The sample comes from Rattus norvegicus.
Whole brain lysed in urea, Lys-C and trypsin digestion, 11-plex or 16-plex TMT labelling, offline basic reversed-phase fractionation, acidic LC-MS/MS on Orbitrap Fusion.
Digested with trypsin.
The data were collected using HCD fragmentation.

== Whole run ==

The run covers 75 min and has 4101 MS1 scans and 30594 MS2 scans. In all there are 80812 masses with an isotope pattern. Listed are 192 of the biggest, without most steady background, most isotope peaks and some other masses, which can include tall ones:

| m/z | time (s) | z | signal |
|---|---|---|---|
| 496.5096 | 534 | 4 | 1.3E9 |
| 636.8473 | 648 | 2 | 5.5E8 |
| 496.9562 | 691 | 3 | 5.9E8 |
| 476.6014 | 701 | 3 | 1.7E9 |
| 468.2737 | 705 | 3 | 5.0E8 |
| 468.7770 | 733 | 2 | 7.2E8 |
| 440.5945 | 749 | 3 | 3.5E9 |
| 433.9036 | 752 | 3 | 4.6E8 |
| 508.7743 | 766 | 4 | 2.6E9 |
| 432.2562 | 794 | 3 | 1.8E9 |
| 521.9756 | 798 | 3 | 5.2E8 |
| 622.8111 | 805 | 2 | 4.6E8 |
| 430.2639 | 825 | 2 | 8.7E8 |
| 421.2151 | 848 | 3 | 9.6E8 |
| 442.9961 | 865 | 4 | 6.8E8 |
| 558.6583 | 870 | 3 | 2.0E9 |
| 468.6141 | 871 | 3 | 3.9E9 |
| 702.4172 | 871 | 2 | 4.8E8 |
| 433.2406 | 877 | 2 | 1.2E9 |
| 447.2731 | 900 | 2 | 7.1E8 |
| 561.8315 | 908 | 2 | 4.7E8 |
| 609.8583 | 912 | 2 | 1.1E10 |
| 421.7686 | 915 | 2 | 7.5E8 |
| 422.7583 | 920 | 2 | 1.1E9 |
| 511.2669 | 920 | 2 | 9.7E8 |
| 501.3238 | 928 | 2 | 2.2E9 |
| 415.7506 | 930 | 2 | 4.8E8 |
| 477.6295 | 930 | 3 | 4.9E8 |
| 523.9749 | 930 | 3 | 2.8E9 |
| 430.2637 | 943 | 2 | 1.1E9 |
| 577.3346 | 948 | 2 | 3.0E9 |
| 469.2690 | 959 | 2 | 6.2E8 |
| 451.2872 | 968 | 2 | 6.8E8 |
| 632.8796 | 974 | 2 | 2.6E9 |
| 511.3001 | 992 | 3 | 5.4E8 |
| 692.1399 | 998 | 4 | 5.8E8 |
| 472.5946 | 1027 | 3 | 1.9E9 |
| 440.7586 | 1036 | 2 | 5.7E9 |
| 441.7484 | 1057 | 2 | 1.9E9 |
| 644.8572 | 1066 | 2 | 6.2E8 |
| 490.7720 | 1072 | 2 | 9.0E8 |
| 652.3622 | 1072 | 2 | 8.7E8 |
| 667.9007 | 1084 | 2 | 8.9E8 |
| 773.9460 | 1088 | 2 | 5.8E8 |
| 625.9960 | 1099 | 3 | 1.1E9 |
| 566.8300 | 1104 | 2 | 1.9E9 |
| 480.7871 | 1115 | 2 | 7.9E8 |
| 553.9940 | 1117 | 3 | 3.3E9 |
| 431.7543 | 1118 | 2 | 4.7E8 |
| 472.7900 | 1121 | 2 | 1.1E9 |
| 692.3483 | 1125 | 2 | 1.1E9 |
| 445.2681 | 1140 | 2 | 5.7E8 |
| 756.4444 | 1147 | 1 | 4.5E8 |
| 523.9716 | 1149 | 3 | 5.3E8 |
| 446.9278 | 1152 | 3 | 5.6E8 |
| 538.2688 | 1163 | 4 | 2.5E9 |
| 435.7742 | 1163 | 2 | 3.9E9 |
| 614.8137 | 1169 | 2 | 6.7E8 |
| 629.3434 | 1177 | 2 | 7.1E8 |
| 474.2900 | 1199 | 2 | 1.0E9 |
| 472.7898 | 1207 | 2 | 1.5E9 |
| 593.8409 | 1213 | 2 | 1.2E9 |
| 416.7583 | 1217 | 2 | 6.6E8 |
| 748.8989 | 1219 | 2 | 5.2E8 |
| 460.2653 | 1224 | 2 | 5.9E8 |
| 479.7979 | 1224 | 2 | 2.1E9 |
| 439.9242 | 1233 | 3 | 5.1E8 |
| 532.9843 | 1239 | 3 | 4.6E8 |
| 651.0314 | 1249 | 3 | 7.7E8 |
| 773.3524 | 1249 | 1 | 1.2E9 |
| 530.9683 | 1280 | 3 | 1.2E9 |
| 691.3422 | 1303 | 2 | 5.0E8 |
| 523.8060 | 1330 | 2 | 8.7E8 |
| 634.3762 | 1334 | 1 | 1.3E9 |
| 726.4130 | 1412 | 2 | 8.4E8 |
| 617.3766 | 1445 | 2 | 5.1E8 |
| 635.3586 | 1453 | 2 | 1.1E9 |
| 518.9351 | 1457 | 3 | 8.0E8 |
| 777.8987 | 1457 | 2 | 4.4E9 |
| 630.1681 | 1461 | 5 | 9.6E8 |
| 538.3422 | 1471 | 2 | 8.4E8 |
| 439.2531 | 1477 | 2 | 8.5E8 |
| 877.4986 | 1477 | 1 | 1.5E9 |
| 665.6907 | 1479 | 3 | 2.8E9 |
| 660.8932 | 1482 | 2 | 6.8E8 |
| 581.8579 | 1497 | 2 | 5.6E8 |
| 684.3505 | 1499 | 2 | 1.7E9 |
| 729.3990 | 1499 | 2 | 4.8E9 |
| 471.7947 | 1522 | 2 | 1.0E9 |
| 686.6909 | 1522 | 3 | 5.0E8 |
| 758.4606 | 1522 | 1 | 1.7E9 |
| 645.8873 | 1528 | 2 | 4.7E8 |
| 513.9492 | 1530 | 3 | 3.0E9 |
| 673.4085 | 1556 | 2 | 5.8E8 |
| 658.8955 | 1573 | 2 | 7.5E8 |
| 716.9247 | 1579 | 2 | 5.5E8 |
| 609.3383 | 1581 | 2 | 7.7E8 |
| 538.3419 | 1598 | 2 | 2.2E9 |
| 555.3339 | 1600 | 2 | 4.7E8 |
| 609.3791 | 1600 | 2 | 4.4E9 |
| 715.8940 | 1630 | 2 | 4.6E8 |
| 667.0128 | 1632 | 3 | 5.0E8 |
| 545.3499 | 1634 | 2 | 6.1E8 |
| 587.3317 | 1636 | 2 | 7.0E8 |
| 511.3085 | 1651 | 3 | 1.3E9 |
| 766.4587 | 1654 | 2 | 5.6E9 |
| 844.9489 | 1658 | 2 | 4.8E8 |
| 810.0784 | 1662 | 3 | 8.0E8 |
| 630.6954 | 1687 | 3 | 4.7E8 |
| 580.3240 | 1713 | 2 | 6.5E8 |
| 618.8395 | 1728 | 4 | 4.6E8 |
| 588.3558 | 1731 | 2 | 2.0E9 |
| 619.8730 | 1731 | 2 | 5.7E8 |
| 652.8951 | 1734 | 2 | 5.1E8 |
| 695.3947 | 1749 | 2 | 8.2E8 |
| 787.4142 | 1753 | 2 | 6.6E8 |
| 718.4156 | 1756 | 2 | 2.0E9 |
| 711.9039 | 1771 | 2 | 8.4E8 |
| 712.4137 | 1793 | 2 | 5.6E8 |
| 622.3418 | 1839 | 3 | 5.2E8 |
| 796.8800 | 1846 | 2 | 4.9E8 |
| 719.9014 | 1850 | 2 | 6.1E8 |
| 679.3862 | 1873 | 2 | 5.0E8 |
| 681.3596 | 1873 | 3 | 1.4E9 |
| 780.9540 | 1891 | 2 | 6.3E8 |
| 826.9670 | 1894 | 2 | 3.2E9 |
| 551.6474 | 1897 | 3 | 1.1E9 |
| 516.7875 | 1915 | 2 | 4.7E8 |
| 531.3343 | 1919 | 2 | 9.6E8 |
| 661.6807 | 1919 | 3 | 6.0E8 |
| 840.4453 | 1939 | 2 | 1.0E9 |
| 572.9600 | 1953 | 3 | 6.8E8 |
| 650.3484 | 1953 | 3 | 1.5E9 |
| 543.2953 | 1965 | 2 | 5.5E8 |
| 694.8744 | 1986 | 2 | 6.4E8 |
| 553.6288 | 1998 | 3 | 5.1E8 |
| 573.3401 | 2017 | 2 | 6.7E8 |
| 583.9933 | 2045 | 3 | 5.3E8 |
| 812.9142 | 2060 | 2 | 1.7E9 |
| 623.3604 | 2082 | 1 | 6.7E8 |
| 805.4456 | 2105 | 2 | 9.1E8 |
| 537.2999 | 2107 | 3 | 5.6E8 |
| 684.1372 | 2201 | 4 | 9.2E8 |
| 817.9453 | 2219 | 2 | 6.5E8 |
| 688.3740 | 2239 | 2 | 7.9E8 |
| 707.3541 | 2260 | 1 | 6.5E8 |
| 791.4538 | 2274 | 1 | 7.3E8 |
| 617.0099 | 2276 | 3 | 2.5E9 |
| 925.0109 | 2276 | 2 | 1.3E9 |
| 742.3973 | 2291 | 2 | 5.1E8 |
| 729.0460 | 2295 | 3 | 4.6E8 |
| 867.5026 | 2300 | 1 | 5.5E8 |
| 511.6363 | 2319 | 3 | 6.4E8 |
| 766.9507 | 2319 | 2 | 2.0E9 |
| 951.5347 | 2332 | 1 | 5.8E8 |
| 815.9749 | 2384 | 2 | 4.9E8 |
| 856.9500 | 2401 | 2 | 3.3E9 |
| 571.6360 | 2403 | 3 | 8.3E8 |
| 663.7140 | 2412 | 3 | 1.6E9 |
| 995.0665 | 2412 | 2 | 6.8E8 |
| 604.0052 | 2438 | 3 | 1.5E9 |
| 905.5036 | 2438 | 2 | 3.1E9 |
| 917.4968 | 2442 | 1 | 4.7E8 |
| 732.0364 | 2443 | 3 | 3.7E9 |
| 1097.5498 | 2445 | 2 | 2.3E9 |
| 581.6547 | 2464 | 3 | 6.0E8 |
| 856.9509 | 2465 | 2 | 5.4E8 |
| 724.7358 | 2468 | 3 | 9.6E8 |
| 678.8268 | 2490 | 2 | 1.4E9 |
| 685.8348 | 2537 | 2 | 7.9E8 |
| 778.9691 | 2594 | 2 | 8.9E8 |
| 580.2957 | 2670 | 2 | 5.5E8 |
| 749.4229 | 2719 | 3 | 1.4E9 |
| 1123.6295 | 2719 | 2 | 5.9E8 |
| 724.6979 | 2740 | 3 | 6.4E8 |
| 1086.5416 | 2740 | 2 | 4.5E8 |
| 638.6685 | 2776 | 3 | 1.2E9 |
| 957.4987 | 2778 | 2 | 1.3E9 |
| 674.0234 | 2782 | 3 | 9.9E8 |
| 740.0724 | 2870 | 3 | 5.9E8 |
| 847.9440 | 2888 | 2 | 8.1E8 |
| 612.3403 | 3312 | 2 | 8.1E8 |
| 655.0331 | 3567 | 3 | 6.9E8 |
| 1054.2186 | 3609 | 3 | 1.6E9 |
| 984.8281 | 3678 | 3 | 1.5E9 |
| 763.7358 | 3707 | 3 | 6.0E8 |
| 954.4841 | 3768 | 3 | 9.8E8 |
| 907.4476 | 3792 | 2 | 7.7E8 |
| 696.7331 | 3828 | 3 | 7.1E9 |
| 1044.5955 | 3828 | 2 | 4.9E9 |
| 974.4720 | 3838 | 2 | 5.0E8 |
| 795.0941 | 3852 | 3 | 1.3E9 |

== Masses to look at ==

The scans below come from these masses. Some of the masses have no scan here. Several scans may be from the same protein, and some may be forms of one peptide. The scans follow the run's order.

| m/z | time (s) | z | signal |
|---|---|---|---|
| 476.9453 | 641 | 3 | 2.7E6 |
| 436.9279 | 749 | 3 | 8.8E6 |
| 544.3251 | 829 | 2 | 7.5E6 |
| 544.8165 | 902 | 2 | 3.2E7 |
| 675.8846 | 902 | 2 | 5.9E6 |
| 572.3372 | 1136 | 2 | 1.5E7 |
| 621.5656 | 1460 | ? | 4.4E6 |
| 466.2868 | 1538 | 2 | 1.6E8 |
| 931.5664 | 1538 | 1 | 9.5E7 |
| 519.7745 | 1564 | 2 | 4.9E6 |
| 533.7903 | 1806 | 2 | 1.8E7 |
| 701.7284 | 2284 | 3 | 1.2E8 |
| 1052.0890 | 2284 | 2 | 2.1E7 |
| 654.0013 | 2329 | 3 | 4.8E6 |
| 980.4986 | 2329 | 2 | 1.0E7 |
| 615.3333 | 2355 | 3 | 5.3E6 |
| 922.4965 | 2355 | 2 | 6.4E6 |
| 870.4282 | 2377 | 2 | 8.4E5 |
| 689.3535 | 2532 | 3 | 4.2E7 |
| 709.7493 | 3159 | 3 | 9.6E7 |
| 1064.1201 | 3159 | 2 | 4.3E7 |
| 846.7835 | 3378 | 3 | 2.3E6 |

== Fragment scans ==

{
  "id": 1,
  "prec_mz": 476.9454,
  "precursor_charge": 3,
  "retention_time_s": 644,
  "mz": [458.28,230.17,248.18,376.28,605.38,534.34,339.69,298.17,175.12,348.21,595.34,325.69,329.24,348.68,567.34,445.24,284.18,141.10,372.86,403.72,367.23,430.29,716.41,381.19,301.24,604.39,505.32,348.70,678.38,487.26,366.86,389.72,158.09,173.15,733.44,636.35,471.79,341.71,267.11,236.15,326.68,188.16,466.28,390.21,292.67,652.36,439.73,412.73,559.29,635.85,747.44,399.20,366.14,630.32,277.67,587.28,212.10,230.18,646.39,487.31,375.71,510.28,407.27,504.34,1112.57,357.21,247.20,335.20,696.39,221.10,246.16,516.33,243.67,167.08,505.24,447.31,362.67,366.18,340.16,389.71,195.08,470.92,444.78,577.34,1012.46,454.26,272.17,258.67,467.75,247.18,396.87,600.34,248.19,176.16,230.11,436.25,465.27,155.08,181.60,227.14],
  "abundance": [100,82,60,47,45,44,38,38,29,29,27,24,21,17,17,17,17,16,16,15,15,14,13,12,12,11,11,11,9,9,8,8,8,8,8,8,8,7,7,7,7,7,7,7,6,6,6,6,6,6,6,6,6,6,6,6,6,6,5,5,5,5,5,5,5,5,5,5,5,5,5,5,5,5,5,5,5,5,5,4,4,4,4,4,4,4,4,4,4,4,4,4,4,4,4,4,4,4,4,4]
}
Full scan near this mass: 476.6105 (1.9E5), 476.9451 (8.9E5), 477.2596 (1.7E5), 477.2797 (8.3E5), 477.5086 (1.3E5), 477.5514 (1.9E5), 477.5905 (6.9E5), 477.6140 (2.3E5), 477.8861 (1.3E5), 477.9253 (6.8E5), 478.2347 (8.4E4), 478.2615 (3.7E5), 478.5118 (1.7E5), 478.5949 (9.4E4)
Plausible peptides:
- [TMT6plex]-VEHTQAGTK[TMT6plex] - 0.99
Protein: Glycogen phosphorylase, liver form (Pygl, P09811)
Peaks accounted for: b2 (458.28), intact tag (230.17), y1 (376.28), y4 (605.38), y3 (534.34), b4-H2O^2 (339.69), b3^2 (298.17), b3 (595.34), b1 (329.24), a3 (567.34), b5-H2O^2 (403.72), a2 (430.29), y5-NH3 (716.41), a1 (301.24), b4^2 (348.70), b4-H2O (678.38), y5 (733.44), EH internal (267.11), b6-NH3^2 (439.73), b5^2 (412.73), TQ-H2O internal (212.10), b4 (696.39), y3-H2O (516.33), y3-H2O^2 (258.67), b7-H2O^2 (467.75), TQ internal (230.11)

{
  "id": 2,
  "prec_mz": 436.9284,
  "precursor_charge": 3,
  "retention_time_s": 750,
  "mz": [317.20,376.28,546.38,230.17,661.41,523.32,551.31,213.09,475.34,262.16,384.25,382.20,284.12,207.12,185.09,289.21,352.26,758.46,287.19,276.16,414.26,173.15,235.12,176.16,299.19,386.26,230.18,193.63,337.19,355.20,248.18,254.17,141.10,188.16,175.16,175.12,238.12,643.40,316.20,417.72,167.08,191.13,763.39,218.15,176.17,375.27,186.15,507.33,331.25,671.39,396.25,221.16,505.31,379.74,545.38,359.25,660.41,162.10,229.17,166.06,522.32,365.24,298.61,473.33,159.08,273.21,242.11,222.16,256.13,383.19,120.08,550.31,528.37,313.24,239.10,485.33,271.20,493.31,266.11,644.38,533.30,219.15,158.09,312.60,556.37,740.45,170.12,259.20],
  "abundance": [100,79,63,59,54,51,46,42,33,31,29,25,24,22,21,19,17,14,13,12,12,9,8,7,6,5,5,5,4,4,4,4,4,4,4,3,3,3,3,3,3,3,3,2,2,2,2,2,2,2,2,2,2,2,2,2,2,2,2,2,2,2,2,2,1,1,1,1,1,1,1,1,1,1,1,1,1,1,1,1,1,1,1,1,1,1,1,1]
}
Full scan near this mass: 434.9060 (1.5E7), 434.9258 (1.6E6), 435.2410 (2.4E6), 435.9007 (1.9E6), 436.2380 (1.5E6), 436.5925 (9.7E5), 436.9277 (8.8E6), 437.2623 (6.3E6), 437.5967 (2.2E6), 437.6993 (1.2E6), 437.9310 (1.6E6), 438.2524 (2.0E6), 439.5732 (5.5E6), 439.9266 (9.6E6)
Plausible peptides:
- [TMT6plex]-SPHPDAVK[TMT6plex] - 0.99
Protein: RAP1, GTPase activating protein 1, isoform CRA_a (Rap1gap, A6ITE4)
Peaks accounted for: b1 (317.20), y1 (376.28), y3 (546.38), intact tag (230.17), y4 (661.41), a3 (523.32), b3 (551.31), PD internal (213.09), y2 (475.34), b5^2 (382.20), PDA internal (284.12), PH-CO internal (207.12), PD-CO internal (185.09), a1 (289.21), y5 (758.46), b3^2 (276.16), b2 (414.26), PH internal (235.12), a2 (386.26), y4-H2O (643.40), b6^2 (417.72), b5 (763.39), b2-H2O (396.25), y5^2 (379.74), y1-NH3 (359.25), PDAV internal (383.19), y3-H2O (528.37), y4-NH3 (644.38), b3-H2O (533.30), y5-H2O (740.45)

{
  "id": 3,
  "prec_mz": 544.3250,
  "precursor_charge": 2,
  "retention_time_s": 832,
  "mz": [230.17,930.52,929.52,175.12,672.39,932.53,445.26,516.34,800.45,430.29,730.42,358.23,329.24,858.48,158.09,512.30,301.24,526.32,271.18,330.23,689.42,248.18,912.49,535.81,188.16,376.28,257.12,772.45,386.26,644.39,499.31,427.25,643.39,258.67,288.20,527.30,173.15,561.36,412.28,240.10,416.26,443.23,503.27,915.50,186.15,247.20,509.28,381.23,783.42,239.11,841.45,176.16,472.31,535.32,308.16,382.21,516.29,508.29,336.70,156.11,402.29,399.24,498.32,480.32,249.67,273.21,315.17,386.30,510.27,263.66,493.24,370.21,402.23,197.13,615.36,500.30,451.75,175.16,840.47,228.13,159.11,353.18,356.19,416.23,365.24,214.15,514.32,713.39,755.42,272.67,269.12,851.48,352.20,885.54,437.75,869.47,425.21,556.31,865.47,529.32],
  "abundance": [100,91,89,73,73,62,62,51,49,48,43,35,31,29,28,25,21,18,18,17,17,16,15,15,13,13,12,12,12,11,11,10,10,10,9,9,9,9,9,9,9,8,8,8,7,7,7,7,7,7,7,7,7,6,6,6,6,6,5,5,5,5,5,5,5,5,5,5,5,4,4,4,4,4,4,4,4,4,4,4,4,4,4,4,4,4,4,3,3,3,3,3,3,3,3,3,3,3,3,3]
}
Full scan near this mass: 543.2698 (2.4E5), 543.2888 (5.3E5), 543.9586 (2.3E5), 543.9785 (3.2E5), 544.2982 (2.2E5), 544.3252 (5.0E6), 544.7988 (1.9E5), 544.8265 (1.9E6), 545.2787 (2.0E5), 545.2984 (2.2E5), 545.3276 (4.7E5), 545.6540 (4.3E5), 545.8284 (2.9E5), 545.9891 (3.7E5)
Plausible peptides:
- [TMT6plex]-QSVQQLR - 0.98
Protein: Tyrosine-protein kinase Fer (Fer, P09760)
Peaks accounted for: intact tag (230.17), y1 (175.12), b4 (672.39), b2 (445.26), a3 (516.34), b5 (800.45), y6 (730.42), b1 (358.23), y1-NH3 (158.09), b3-H2O (526.32), y2-NH3 (271.18), a1 (330.23), prec-NH3^2 (535.81), a5 (772.45), a4 (644.39), b2-H2O (427.25), y5 (643.39), y2 (288.20), b3-NH3 (527.30), y3 (416.26), SVQQ internal (443.23), b5-NH3 (783.42), prec-H2O^2 (535.32), y3-NH3 (399.24), SVQ internal (315.17), QQL internal (370.21), VQQ internal (356.19)

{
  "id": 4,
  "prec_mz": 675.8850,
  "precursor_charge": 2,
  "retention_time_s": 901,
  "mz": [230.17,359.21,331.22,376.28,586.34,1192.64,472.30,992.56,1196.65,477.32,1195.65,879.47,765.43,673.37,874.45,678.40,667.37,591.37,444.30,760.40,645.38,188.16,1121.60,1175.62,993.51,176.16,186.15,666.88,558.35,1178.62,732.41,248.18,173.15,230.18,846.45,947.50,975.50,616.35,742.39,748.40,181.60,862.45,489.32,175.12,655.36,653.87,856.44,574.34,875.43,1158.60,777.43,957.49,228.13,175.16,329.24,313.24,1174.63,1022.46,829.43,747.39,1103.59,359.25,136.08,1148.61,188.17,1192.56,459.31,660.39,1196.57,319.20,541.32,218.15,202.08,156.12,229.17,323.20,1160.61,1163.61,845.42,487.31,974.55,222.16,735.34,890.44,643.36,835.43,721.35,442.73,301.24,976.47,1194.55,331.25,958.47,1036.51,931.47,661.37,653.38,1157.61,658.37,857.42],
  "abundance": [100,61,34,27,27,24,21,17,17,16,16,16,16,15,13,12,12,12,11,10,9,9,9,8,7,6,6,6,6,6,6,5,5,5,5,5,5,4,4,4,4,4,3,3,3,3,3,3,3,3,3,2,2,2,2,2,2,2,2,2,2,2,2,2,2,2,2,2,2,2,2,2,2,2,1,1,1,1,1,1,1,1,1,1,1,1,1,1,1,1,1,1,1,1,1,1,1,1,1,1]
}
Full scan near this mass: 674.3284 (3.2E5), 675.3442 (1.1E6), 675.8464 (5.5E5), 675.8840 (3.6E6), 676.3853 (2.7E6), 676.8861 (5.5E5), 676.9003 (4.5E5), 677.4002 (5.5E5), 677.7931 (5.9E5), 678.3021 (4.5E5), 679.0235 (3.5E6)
Plausible peptides:
- [TMT6plex]-ELNSSNTK[TMT6plex] - 0.99
Protein: 1-phosphatidylinositol 4,5-bisphosphate phosphodiesterase beta-4 (Plcb4, Q9QW07)
Peaks accounted for: intact tag (230.17), b1 (359.21), a1 (331.22), y1 (376.28), b3 (586.34), b2 (472.30), y7 (992.56), y2 (477.32), y6 (879.47), y5 (765.43), b4 (673.37), b6 (874.45), y4 (678.40), prec-NH3^2 (667.37), y3 (591.37), a2 (444.30), b5 (760.40), a4 (645.38), prec-H2O^2 (666.88), a3 (558.35), a5 (732.41), a6 (846.45), a7 (947.50), b7 (975.50), b5-H2O (742.39), y6-NH3 (862.45), b4-H2O (655.36), b6-H2O (856.44), y3-NH3 (574.34), b7-H2O (957.49), LN internal (228.13), y1-NH3 (359.25), y2-H2O (459.31), y4-H2O (660.39), NS internal (202.08), y7-H2O (974.55), b7-NH3 (958.47), y4-NH3 (661.37), b6-NH3 (857.42)

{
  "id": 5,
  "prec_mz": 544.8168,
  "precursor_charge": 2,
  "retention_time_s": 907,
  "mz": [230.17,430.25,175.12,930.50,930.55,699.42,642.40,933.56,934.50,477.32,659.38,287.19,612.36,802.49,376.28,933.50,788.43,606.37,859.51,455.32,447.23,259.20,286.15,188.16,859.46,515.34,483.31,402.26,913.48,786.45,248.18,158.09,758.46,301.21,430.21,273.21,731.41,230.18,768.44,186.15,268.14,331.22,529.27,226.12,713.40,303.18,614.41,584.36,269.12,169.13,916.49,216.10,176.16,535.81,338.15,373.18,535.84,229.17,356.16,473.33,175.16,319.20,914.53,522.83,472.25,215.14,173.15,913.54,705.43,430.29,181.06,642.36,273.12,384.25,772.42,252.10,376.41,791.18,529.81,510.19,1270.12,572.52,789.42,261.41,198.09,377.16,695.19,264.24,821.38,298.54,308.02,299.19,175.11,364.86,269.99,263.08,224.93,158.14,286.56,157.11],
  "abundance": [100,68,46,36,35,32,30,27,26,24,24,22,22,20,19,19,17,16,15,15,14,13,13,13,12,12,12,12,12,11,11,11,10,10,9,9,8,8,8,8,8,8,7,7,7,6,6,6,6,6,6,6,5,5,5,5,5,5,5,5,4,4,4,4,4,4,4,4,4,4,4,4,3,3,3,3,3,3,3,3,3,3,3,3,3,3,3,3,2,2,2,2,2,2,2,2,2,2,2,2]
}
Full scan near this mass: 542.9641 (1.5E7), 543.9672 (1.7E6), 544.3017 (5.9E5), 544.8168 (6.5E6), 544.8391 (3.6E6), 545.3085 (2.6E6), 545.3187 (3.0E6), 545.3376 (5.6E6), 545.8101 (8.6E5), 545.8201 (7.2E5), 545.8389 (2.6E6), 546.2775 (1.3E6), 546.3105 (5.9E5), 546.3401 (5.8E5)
Plausible peptides:
- [TMT6plex]-AEIVGSQR - 0.98
Protein: Threonine synthase-like 1 (Thnsl1, E9PTK4)
Peaks accounted for: intact tag (230.17), b2 (430.25), y1 (175.12), b5 (699.42), b4 (642.40), y6 (659.38), y7 (788.43), y4 (447.23), y2-NH3 (286.15), a3 (515.34), a2 (402.26), b6 (786.45), y1-NH3 (158.09), a6 (758.46), b1 (301.21), y4-NH3 (430.21), a1 (273.21), b6-H2O (768.44), y5-NH3 (529.27), y2 (303.18), a4 (614.41), prec-H2O^2 (535.81), y3-NH3 (373.18), y6-NH3 (642.36), GSQ internal (273.12), y1-H2O (157.11)

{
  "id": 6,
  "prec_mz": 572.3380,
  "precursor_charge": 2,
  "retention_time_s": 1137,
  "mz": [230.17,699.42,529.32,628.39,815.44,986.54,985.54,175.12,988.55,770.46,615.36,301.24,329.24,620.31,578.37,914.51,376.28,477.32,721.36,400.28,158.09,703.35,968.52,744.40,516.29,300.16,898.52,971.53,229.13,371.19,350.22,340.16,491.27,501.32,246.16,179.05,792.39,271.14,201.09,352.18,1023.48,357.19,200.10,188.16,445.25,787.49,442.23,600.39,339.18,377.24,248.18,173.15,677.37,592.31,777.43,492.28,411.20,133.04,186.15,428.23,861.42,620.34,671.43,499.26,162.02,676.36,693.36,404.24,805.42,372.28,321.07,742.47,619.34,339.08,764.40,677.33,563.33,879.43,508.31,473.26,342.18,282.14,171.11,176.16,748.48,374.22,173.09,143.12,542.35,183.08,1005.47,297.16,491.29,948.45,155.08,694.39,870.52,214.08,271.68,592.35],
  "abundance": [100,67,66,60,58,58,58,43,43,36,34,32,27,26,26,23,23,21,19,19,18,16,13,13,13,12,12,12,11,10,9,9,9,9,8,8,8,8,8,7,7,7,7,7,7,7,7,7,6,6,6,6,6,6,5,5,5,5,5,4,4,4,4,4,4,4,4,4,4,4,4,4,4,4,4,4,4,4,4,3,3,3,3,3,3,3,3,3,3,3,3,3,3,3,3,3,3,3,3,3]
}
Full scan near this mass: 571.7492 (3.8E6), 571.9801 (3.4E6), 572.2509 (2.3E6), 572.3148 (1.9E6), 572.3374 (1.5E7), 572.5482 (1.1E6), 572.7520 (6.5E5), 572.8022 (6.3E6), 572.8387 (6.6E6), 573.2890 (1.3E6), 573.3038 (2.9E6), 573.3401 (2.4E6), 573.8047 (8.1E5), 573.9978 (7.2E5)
Plausible peptides:
- [TMT6plex]-VAEVAAQAR - 0.99
Protein: Matrilin-4 (Matn4_predicted, A6JX79)
Peaks accounted for: intact tag (230.17), b5 (699.42), b3 (529.32), b4 (628.39), y8 (815.44), y1 (175.12), b6 (770.46), y6 (615.36), a1 (301.24), b1 (329.24), b2 (400.28), y1-NH3 (158.09), y7 (744.40), y5 (516.29), AEV internal (300.16), b7 (898.52), y2-NH3 (229.13), AEVA internal (371.19), a3 (501.32), y2 (246.16), AAQ internal (271.14), AE internal (201.09), y3-NH3 (357.19), AQ internal (200.10), y4 (445.25), a4 (600.39), y4-NH3 (428.23), a5 (671.43), y5-NH3 (499.26), a2 (372.28), a6 (742.47), prec-H2O^2 (563.33), AAQA internal (342.18), AEV-H2O internal (282.14), VA internal (171.11), y3 (374.22), AE-CO internal (173.09), VA-CO internal (143.12), AE-H2O internal (183.08), a7 (870.52)

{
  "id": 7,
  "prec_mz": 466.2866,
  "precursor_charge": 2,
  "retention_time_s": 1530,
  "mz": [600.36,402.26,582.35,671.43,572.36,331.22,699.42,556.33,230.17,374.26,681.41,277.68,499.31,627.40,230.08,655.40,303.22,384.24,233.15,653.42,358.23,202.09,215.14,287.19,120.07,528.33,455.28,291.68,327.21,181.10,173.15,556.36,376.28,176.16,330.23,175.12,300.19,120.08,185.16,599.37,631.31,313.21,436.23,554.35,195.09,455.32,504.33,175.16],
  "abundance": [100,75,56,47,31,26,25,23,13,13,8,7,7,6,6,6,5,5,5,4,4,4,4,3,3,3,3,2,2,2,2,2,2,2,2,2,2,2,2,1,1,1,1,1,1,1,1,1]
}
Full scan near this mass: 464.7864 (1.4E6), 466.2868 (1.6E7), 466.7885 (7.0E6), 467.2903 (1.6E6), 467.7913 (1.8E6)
Plausible peptides:
- [TMT6plex]-TAPTVIT - 0.85
Protein: Phosphoglucomutase-1 (Pgm1, P38652)
Peaks accounted for: b4 (600.36), b2 (402.26), b4-H2O (582.35), a5 (671.43), a4 (572.36), b1 (331.22), b5 (699.42), intact tag (230.17), a2 (374.26), b5-H2O (681.41), b3 (499.31), a1 (303.22), b2-H2O (384.24), y2 (233.15), y2-H2O (215.14), y1 (120.07)

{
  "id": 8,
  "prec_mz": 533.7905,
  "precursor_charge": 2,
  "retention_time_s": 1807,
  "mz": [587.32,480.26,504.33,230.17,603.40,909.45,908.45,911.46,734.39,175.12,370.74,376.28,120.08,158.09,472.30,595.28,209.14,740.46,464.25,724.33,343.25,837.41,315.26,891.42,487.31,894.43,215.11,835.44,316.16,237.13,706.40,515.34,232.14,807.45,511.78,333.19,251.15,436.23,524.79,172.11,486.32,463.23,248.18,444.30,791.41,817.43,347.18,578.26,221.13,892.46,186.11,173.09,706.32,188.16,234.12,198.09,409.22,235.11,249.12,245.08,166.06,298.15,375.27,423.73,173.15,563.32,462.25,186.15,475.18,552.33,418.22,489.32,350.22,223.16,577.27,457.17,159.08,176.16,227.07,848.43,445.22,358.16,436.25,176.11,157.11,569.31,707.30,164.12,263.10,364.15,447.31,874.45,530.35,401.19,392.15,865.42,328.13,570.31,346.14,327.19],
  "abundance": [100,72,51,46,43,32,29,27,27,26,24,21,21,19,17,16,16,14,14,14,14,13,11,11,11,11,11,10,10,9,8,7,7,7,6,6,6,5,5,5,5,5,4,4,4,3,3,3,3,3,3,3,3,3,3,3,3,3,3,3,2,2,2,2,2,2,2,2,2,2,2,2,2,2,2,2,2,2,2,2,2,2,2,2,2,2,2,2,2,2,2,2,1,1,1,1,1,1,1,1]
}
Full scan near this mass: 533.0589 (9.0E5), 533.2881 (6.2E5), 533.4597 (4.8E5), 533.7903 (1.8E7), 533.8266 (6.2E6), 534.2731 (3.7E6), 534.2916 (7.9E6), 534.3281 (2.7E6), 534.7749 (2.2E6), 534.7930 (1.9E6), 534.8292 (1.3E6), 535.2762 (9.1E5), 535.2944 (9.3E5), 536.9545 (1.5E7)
Plausible peptides:
- [TMT6plex]-LEDFTGR - 0.99
Protein: Guanylate cyclase soluble subunit alpha-1 (Gucy1a1, P19686)
Peaks accounted for: b3 (587.32), y4 (480.26), intact tag (230.17), b4 (734.39), y1 (175.12), imm. F (120.08), y1-NH3 (158.09), b2 (472.30), y5 (595.28), y6 (724.33), b1 (343.25), a1 (315.26), y2-NH3 (215.11), b5 (835.44), y3-NH3 (316.16), a4 (706.40), y2 (232.14), a5 (807.45), y3 (333.19), prec-H2O^2 (524.79), y4-NH3 (463.23), a2 (444.30), b5-H2O (817.43), y5-NH3 (578.26), FT-CO internal (221.13), b6 (892.46), y6-H2O (706.32), DF-CO internal (235.11), FT internal (249.12), ED internal (245.08), y4-H2O (462.25), y5-H2O (577.27), TG internal (159.08), ED-H2O internal (227.07), y1-H2O (157.11), b3-H2O (569.31), y6-NH3 (707.30), DF internal (263.10), DFT internal (364.15), b6-H2O (874.45), EDF internal (392.15), DFT-H2O internal (346.14)

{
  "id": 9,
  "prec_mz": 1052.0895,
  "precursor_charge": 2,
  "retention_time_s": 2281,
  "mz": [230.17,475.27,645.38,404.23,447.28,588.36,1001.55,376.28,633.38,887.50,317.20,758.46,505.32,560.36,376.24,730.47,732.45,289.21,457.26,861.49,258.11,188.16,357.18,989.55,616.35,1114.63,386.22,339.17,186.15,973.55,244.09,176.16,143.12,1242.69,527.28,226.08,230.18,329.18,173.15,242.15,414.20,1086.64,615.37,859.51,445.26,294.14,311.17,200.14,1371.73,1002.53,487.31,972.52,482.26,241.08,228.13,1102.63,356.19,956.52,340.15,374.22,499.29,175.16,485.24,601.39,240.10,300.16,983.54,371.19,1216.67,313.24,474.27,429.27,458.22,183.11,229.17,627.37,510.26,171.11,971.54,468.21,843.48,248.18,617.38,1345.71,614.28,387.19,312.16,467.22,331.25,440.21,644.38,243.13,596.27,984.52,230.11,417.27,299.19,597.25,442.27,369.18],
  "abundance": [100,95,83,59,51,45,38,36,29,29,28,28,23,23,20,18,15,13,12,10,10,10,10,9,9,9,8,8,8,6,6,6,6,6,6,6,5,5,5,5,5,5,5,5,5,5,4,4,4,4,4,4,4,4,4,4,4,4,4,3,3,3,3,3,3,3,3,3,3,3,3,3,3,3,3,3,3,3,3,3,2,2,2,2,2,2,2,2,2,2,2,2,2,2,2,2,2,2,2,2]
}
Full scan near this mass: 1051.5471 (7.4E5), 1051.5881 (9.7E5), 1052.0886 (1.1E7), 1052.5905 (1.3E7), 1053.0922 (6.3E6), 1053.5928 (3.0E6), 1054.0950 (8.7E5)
Plausible peptides:
- [TMT6plex]-SSAIGIENIQEVQEK[TMT6plex] - 0.99
Protein: RAP1, GTPase activating protein 1, isoform CRA_a (Rap1gap, A6ITE4)
Peaks accounted for: intact tag (230.17), b3 (475.27), b5 (645.38), b2 (404.23), a3 (447.28), b4 (588.36), b8 (1001.55), y1 (376.28), y3 (633.38), b7 (887.50), b1 (317.20), b6 (758.46), y2 (505.32), a4 (560.36), a2 (376.24), a6 (730.47), y4 (732.45), a1 (289.21), b3-H2O (457.26), y5 (861.49), QE internal (258.11), IEN internal (357.18), y6 (989.55), y3-NH3 (616.35), b9 (1114.63), b2-H2O (386.22), IEN-H2O internal (339.17), a8 (973.55), EN internal (244.09), IG-CO internal (143.12), b10 (1242.69), EN-H2O internal (226.08), SAIG internal (329.18), IQ internal (242.15), GIEN internal (414.20), a9 (1086.64), y3-H2O (615.37), a7 (859.51), NI-CO internal (200.14), b11 (1371.73), y2-H2O (487.31), y6-NH3 (972.52), NI internal (228.13), y7 (1102.63), NIQ internal (356.19), ENIQ internal (485.24), QE-H2O internal (240.10), GIE internal (300.16), b8-H2O (983.54), IQE internal (371.19), y8 (1216.67), b5-H2O (627.37), IG internal (171.11), y6-H2O (971.54), y5-H2O (843.48), a5 (617.38), y9 (1345.71), IE internal (243.13), b8-NH3 (984.52), QE-CO internal (230.11)

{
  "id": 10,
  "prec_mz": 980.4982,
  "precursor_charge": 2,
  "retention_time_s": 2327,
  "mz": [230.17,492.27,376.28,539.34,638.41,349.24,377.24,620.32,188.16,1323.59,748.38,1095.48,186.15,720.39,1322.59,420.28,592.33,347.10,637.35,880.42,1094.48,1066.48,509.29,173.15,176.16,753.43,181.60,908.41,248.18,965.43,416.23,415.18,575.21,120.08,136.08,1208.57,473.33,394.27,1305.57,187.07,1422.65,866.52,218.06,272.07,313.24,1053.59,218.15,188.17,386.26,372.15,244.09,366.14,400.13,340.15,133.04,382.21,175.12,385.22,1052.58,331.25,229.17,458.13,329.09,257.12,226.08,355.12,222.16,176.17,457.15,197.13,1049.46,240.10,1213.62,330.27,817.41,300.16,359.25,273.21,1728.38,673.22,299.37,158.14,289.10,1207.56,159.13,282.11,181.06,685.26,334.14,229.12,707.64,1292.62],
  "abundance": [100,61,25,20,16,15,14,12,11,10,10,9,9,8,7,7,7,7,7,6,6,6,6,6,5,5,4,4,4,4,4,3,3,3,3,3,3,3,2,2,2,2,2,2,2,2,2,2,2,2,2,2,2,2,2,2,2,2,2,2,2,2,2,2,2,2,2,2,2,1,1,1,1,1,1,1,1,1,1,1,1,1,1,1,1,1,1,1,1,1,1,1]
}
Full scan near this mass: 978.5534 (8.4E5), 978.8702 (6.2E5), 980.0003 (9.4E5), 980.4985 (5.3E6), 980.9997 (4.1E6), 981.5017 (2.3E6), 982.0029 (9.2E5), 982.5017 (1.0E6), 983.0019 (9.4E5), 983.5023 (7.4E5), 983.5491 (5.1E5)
Plausible peptides:
- [TMT6plex]-FDQQC[Carbamidomethyl]GELDVYK[TMT6plex] - 0.99
Protein: Guanylate cyclase soluble subunit alpha-1 (Gucy1a1, P19686)
Peaks accounted for: intact tag (230.17), b2 (492.27), y1 (376.28), y2 (539.34), y3 (638.41), a1 (349.24), b1 (377.24), b3 (620.32), b9 M+1 (1323.59), b4 (748.38), a4 (720.39), b9 (1322.59), a3 (592.33), C[Carbamidomethyl]GE internal (347.10), a5 (880.42), b7 (1094.48), a7 (1066.48), y4 (753.43), b5 (908.41), b6 (965.43), GELD internal (415.18), imm. F (120.08), imm. Y (136.08), b9-NH3 (1305.57), GE internal (187.07), y5 (866.52), C[Carbamidomethyl]G internal (218.06), y7 M+1 (1053.59), DQQ internal (372.15), DQ internal (244.09), imm. C(cam) (133.04), y7 (1052.58), C[Carbamidomethyl]GE-H2O internal (329.09), QQ internal (257.12), GEL internal (300.16), y1-NH3 (359.25), QC[Carbamidomethyl] internal (289.10), b8 (1207.56), LD internal (229.12)

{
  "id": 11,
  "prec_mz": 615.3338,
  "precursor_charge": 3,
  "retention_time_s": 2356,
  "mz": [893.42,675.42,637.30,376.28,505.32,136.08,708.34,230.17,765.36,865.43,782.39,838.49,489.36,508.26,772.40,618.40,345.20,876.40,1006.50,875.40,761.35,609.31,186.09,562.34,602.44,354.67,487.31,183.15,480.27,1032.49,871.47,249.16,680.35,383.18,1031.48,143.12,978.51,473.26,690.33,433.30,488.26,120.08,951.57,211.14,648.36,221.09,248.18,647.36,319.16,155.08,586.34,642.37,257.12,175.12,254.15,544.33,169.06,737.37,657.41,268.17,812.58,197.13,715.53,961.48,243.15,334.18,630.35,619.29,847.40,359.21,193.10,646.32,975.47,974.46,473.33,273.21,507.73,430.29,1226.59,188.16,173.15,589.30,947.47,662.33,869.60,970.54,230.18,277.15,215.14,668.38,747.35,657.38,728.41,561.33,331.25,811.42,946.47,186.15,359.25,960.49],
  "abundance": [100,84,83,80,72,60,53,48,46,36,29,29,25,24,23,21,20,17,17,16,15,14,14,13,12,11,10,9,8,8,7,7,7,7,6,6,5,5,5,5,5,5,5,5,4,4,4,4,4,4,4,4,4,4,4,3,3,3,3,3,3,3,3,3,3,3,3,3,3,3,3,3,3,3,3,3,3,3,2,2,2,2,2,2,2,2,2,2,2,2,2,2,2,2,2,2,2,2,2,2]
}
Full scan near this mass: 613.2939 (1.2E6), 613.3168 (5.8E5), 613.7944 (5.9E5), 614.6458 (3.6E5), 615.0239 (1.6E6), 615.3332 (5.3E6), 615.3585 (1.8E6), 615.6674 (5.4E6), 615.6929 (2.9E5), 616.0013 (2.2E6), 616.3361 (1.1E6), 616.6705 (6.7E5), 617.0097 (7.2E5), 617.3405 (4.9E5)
Plausible peptides:
- [TMT6plex]-DYEAGQLYGLEK[TMT6plex] - 0.99
Protein: La ribonucleoprotein 1, translational regulator (Larp1, A0A8I6GJC3)
Peaks accounted for: b6 (893.42), y4 (675.42), b3 (637.30), y1 (376.28), y2 (505.32), imm. Y (136.08), b4 (708.34), intact tag (230.17), b5 (765.36), a6 (865.43), y5 (838.49), b2 (508.26), y3 (618.40), b1 (345.20), b6-NH3 (876.40), b7 (1006.50), a3 (609.31), GQ internal (186.09), y2-H2O (487.31), a2 (480.27), LY-CO internal (249.16), a4 (680.35), a7 (978.51), b4-H2O (690.33), y6 (951.57), YG internal (221.09), AGQ internal (257.12), a5 (737.37), y4-H2O (657.41), LYG internal (334.18), b3-H2O (619.29), YG-CO internal (193.10), b9 (1226.59), LY internal (277.15), b5-H2O (747.35), y1-NH3 (359.25)

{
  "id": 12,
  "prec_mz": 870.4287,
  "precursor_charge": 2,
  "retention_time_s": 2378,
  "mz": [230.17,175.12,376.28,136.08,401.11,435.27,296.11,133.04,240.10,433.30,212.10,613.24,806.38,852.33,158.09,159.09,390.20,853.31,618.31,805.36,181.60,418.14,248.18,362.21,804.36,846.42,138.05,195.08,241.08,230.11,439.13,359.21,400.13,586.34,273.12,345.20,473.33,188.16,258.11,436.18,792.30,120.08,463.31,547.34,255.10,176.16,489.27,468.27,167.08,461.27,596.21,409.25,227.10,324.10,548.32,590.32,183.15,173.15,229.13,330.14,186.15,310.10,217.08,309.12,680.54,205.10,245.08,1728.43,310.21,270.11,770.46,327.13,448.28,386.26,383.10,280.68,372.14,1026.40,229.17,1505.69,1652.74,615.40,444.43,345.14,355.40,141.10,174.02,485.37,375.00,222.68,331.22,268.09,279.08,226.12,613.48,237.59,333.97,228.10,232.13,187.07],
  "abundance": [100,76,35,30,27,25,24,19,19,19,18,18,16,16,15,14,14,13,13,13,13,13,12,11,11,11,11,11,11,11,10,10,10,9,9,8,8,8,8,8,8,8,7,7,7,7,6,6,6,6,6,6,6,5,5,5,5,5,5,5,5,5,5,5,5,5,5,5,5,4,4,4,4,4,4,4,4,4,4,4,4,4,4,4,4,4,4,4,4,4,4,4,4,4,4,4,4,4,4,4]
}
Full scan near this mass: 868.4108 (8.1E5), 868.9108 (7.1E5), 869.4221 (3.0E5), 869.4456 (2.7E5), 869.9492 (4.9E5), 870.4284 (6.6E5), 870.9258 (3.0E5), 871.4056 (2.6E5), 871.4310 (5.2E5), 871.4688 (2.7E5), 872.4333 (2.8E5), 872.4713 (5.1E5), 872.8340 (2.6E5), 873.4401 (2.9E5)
Plausible peptides:
- [TMT6plex]-C[Carbamidomethyl]VELDC[Carbamidomethyl]WDGK[TMT6plex] - 0.90
Protein: 1-phosphatidylinositol 4,5-bisphosphate phosphodiesterase beta-4 (Plcb4, Q9QW07)
Peaks accounted for: intact tag (230.17), y1 (376.28), imm. C(cam) (133.04), y2 (433.30), imm. W (159.09), b1 (390.20), b3 (618.31), a1 (362.21), b5 (846.42), b2 (489.27), a2 (461.27), y3 (548.32), a3 (590.32)

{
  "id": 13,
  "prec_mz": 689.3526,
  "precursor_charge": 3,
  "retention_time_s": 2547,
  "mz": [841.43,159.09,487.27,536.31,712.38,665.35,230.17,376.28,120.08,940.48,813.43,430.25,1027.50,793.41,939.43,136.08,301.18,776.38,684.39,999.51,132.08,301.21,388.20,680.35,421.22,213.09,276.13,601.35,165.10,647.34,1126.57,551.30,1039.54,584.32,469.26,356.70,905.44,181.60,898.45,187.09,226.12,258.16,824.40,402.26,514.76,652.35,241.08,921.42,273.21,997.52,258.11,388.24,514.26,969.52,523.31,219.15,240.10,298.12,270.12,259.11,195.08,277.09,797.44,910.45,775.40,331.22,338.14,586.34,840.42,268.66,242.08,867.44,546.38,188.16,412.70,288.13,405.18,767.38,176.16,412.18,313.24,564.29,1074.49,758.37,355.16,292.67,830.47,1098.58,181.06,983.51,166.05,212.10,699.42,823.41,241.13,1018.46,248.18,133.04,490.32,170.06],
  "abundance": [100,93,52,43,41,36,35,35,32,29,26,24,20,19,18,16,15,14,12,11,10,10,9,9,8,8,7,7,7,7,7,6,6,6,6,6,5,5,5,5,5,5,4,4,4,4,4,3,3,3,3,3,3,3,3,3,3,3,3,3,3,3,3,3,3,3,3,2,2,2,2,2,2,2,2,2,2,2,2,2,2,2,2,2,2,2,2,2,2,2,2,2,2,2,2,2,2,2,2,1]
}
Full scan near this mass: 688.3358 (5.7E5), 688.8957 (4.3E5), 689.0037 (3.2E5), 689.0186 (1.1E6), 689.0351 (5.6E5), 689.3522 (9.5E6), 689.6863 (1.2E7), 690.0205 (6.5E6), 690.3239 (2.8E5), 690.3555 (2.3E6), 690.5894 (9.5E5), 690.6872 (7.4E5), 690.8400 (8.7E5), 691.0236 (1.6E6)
Plausible peptides:
- [TMT6plex]-AEGPQEWVFQEC[Carbamidomethyl]K[TMT6plex] - 0.99
Protein: Insulin-degrading enzyme (Ide, P35559)
Peaks accounted for: b6 (841.43), imm. W (159.09), b3 (487.27), y2 (536.31), b5 (712.38), y3 (665.35), intact tag (230.17), y1 (376.28), imm. F (120.08), y5 (940.48), a6 (813.43), b2 (430.25), b7 (1027.50), y4 (793.41), y4-NH3 (776.38), a5 (684.39), a7 (999.51), b1 (301.21), y4-H2O^2 (388.20), FQ internal (276.13), y3-H2O (647.34), b8 (1126.57), y6 (1039.54), b4 (584.32), b3-H2O (469.26), PQ internal (226.12), b6-NH3 (824.40), a2 (402.26), a1 (273.21), QE internal (258.11), QE-H2O internal (240.10), y4-H2O (775.40), y2^2 (268.66), FQE internal (405.18), EGPQ internal (412.18), PQE internal (355.16), a8 (1098.58), b6-H2O (823.41), imm. C(cam) (133.04)

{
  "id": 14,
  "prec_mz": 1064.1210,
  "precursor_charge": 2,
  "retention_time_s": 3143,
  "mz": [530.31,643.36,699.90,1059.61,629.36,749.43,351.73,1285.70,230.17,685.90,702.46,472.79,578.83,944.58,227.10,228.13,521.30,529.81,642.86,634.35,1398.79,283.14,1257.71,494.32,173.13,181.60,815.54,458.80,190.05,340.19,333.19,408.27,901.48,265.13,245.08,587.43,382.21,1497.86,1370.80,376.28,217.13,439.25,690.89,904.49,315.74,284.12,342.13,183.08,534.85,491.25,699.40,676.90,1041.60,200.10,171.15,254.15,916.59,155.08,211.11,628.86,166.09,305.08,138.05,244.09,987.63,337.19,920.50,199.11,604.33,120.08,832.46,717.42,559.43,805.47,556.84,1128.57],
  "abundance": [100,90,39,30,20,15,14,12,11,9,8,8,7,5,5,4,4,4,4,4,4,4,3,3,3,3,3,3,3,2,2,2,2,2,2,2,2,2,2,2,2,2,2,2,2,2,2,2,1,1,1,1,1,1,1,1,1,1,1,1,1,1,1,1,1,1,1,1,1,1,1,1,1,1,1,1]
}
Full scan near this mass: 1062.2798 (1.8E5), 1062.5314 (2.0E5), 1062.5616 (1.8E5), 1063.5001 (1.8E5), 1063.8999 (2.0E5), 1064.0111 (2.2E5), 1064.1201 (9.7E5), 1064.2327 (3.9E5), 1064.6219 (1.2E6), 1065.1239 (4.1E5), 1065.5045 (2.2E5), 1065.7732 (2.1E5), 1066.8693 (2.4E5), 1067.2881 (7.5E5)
Plausible peptides:
- [TMT6plex]-K[TMT6plex]DIEDPEIVVQATVL - 0.99
Protein: Pyridoxal kinase (Pdxk, O35331)
Peaks accounted for: b7^2 (643.36), b8^2 (699.90), b5 (1059.61), b9^2 (749.43), b7 (1285.70), intact tag (230.17), b2 (702.46), b4 (944.58), PE internal (227.10), VQ internal (228.13), b7-H2O^2 (634.35), b8 (1398.79), a7 (1257.71), b3 (815.54), PEI internal (340.19), ED internal (245.08), b1 (587.43), b9 (1497.86), a8 (1370.80), PEIV internal (439.25), b8-H2O^2 (690.89), EDP internal (342.13), b5-H2O (1041.60), QA internal (200.10), a4 (916.59), PE-CO internal (199.11), a1 (559.43)

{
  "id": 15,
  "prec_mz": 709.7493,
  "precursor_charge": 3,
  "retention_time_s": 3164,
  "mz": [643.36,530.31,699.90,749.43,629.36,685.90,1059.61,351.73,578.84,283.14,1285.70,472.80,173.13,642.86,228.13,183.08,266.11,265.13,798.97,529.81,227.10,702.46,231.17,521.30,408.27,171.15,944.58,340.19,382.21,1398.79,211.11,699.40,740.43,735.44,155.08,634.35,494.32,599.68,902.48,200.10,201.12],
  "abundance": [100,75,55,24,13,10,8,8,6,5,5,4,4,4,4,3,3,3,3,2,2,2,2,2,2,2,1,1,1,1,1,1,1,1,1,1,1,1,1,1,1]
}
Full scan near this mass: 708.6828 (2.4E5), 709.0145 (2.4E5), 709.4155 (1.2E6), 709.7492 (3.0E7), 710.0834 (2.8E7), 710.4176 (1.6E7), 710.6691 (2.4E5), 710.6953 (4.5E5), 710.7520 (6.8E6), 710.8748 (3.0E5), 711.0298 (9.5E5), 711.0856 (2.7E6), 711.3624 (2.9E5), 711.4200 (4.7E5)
The same neutral mass as scan 14, at another charge and at about the same time. Shared peaks include that scan's b2, b4, b5, b7, b7^2, b8, b8^2 and b9^2.
Plausible peptides:
- [TMT6plex]-K[TMT6plex]DIEDPEIVVQATVL - 0.99
Protein: Pyridoxal kinase (Pdxk, O35331)
Peaks accounted for: b7^2 (643.36), b5^2 (530.31), b8^2 (699.90), b9^2 (749.43), b5 (1059.61), b2^2 (351.73), b6^2 (578.84), b7 (1285.70), b4^2 (472.80), TV-CO internal (173.13), VQ internal (228.13), b10^2 (798.97), PE internal (227.10), b2 (702.46), y2 (231.17), b5-H2O^2 (521.30), b3^2 (408.27), b4 (944.58), PEI internal (340.19), b8 (1398.79), b9-H2O^2 (740.43), b7-H2O^2 (634.35), QA internal (200.10), TV internal (201.12)

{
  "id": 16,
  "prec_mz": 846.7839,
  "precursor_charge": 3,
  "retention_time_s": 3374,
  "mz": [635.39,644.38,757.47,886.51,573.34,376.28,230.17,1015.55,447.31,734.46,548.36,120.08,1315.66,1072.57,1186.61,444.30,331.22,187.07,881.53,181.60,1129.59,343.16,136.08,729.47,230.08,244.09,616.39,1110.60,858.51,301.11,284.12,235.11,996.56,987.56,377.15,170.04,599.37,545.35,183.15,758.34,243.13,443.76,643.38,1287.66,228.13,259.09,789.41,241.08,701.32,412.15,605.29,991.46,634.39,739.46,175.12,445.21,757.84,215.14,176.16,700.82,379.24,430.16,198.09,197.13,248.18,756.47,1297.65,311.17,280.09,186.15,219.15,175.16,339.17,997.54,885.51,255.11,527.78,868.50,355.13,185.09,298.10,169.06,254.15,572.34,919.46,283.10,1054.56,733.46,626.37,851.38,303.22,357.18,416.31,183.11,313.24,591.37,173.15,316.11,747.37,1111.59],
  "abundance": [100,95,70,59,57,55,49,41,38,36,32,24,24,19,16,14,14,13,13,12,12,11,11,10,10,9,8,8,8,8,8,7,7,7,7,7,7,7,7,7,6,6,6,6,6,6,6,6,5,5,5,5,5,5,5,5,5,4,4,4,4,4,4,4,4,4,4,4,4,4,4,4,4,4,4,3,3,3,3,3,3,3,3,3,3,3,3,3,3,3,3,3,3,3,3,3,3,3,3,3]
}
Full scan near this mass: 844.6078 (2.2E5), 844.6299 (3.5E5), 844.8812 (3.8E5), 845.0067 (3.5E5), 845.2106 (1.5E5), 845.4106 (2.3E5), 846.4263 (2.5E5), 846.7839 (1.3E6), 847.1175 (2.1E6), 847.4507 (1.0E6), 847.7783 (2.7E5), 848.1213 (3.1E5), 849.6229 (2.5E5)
Plausible peptides:
- [TMT6plex]-TLEALEEGGGELNDFVSTAK[TMT6plex] - 0.99
Protein: Protein strawberry notch homolog 1 (Sbno1, Q5BJL5)
Peaks accounted for: y4 (635.39), b4 (644.38), b5 (757.47), b6 (886.51), b3 (573.34), y1 (376.28), intact tag (230.17), b7 (1015.55), y2 (447.31), y5 (734.46), y3 (548.36), imm. F (120.08), b11 (1315.66), b8 (1072.57), b10 (1186.61), b2 (444.30), b1 (331.22), EG internal (187.07), y6 (881.53), b9 (1129.59), LND internal (343.16), a5 (729.47), ND internal (230.08), EGG internal (244.09), a4 (616.39), y8 (1110.60), a6 (858.51), EGGG internal (301.11), y7 (996.56), a7 (987.56), NDF internal (377.15), a3 (545.35), LE internal (243.13), a11 (1287.66), LN internal (228.13), EE internal (259.09), EE-H2O internal (241.08), b5-H2O (739.46), LE-CO internal (215.14), b11-H2O (1297.65), ELN-H2O internal (339.17), b7-H2O (997.54), b6-H2O (868.50), EEG-H2O internal (298.10), EG-H2O internal (169.06), b8-H2O (1054.56), b4-H2O (626.37), a1 (303.22), ELN internal (357.18), a2 (416.31), EEG internal (316.11), b9-H2O (1111.59)

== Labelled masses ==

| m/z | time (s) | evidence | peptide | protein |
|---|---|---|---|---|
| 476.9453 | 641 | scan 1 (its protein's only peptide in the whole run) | [TMT6plex]-VEHTQAGTK[TMT6plex] | Pygl (rests on one peptide) |
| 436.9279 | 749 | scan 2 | [TMT6plex]-SPHPDAVK[TMT6plex] | Rap1gap |
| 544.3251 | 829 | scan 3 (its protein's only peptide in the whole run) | [TMT6plex]-QSVQQLR | Fer (rests on one peptide) |
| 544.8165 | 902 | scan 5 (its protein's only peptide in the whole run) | [TMT6plex]-AEIVGSQR | Thnsl1 (rests on one peptide) |
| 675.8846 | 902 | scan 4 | [TMT6plex]-ELNSSNTK[TMT6plex] | Plcb4 |
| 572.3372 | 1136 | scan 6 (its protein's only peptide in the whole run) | [TMT6plex]-VAEVAAQAR | Matrilin-4 (A6JX79) (rests on one peptide) |
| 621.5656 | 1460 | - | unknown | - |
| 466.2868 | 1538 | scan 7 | [TMT6plex]-TAPTVIT | Pgm1 |
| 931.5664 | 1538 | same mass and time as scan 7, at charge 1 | [TMT6plex]-TAPTVIT | Pgm1 |
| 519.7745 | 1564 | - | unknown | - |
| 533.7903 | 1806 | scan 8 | [TMT6plex]-LEDFTGR | Gucy1a1 |
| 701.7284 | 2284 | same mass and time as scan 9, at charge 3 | [TMT6plex]-SSAIGIENIQEVQEK[TMT6plex] | Rap1gap |
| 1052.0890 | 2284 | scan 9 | [TMT6plex]-SSAIGIENIQEVQEK[TMT6plex] | Rap1gap |
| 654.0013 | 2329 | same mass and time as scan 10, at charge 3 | [TMT6plex]-FDQQC[Carbamidomethyl]GELDVYK[TMT6plex] | Gucy1a1 |
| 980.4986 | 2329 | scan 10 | [TMT6plex]-FDQQC[Carbamidomethyl]GELDVYK[TMT6plex] | Gucy1a1 |
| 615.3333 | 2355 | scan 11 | [TMT6plex]-DYEAGQLYGLEK[TMT6plex] | Larp1 |
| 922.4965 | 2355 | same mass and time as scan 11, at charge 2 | [TMT6plex]-DYEAGQLYGLEK[TMT6plex] | Larp1 |
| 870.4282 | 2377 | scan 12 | [TMT6plex]-C[Carbamidomethyl]VELDC[Carbamidomethyl]WDGK[TMT6plex] | Plcb4 |
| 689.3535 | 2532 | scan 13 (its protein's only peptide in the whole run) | [TMT6plex]-AEGPQEWVFQEC[Carbamidomethyl]K[TMT6plex] | Ide (rests on one peptide) |
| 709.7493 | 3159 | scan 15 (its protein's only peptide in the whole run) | [TMT6plex]-K[TMT6plex]DIEDPEIVVQATVL | Pdxk (rests on one peptide) |
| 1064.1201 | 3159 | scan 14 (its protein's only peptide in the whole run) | [TMT6plex]-K[TMT6plex]DIEDPEIVVQATVL | Pdxk (rests on one peptide) |
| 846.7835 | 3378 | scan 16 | [TMT6plex]-TLEALEEGGGELNDFVSTAK[TMT6plex] | Sbno1 |

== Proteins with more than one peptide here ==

- Scans 2 and 9: 2 peptides of RAP1, GTPase activating protein 1, isoform CRA_a (Rap1gap, A6ITE4). These scans cover residues 562-576 and 695-702 of its 727 residues.
- Scans 4 and 12: 2 peptides of 1-phosphatidylinositol 4,5-bisphosphate phosphodiesterase beta-4 (Plcb4, Q9QW07). These scans cover residues 356-365 and 1109-1116 of its 1175 residues.
- Scans 8 and 10: 2 peptides of Guanylate cyclase soluble subunit alpha-1 (Gucy1a1, P19686). These scans cover residues 389-395 and 512-523 of its 690 residues.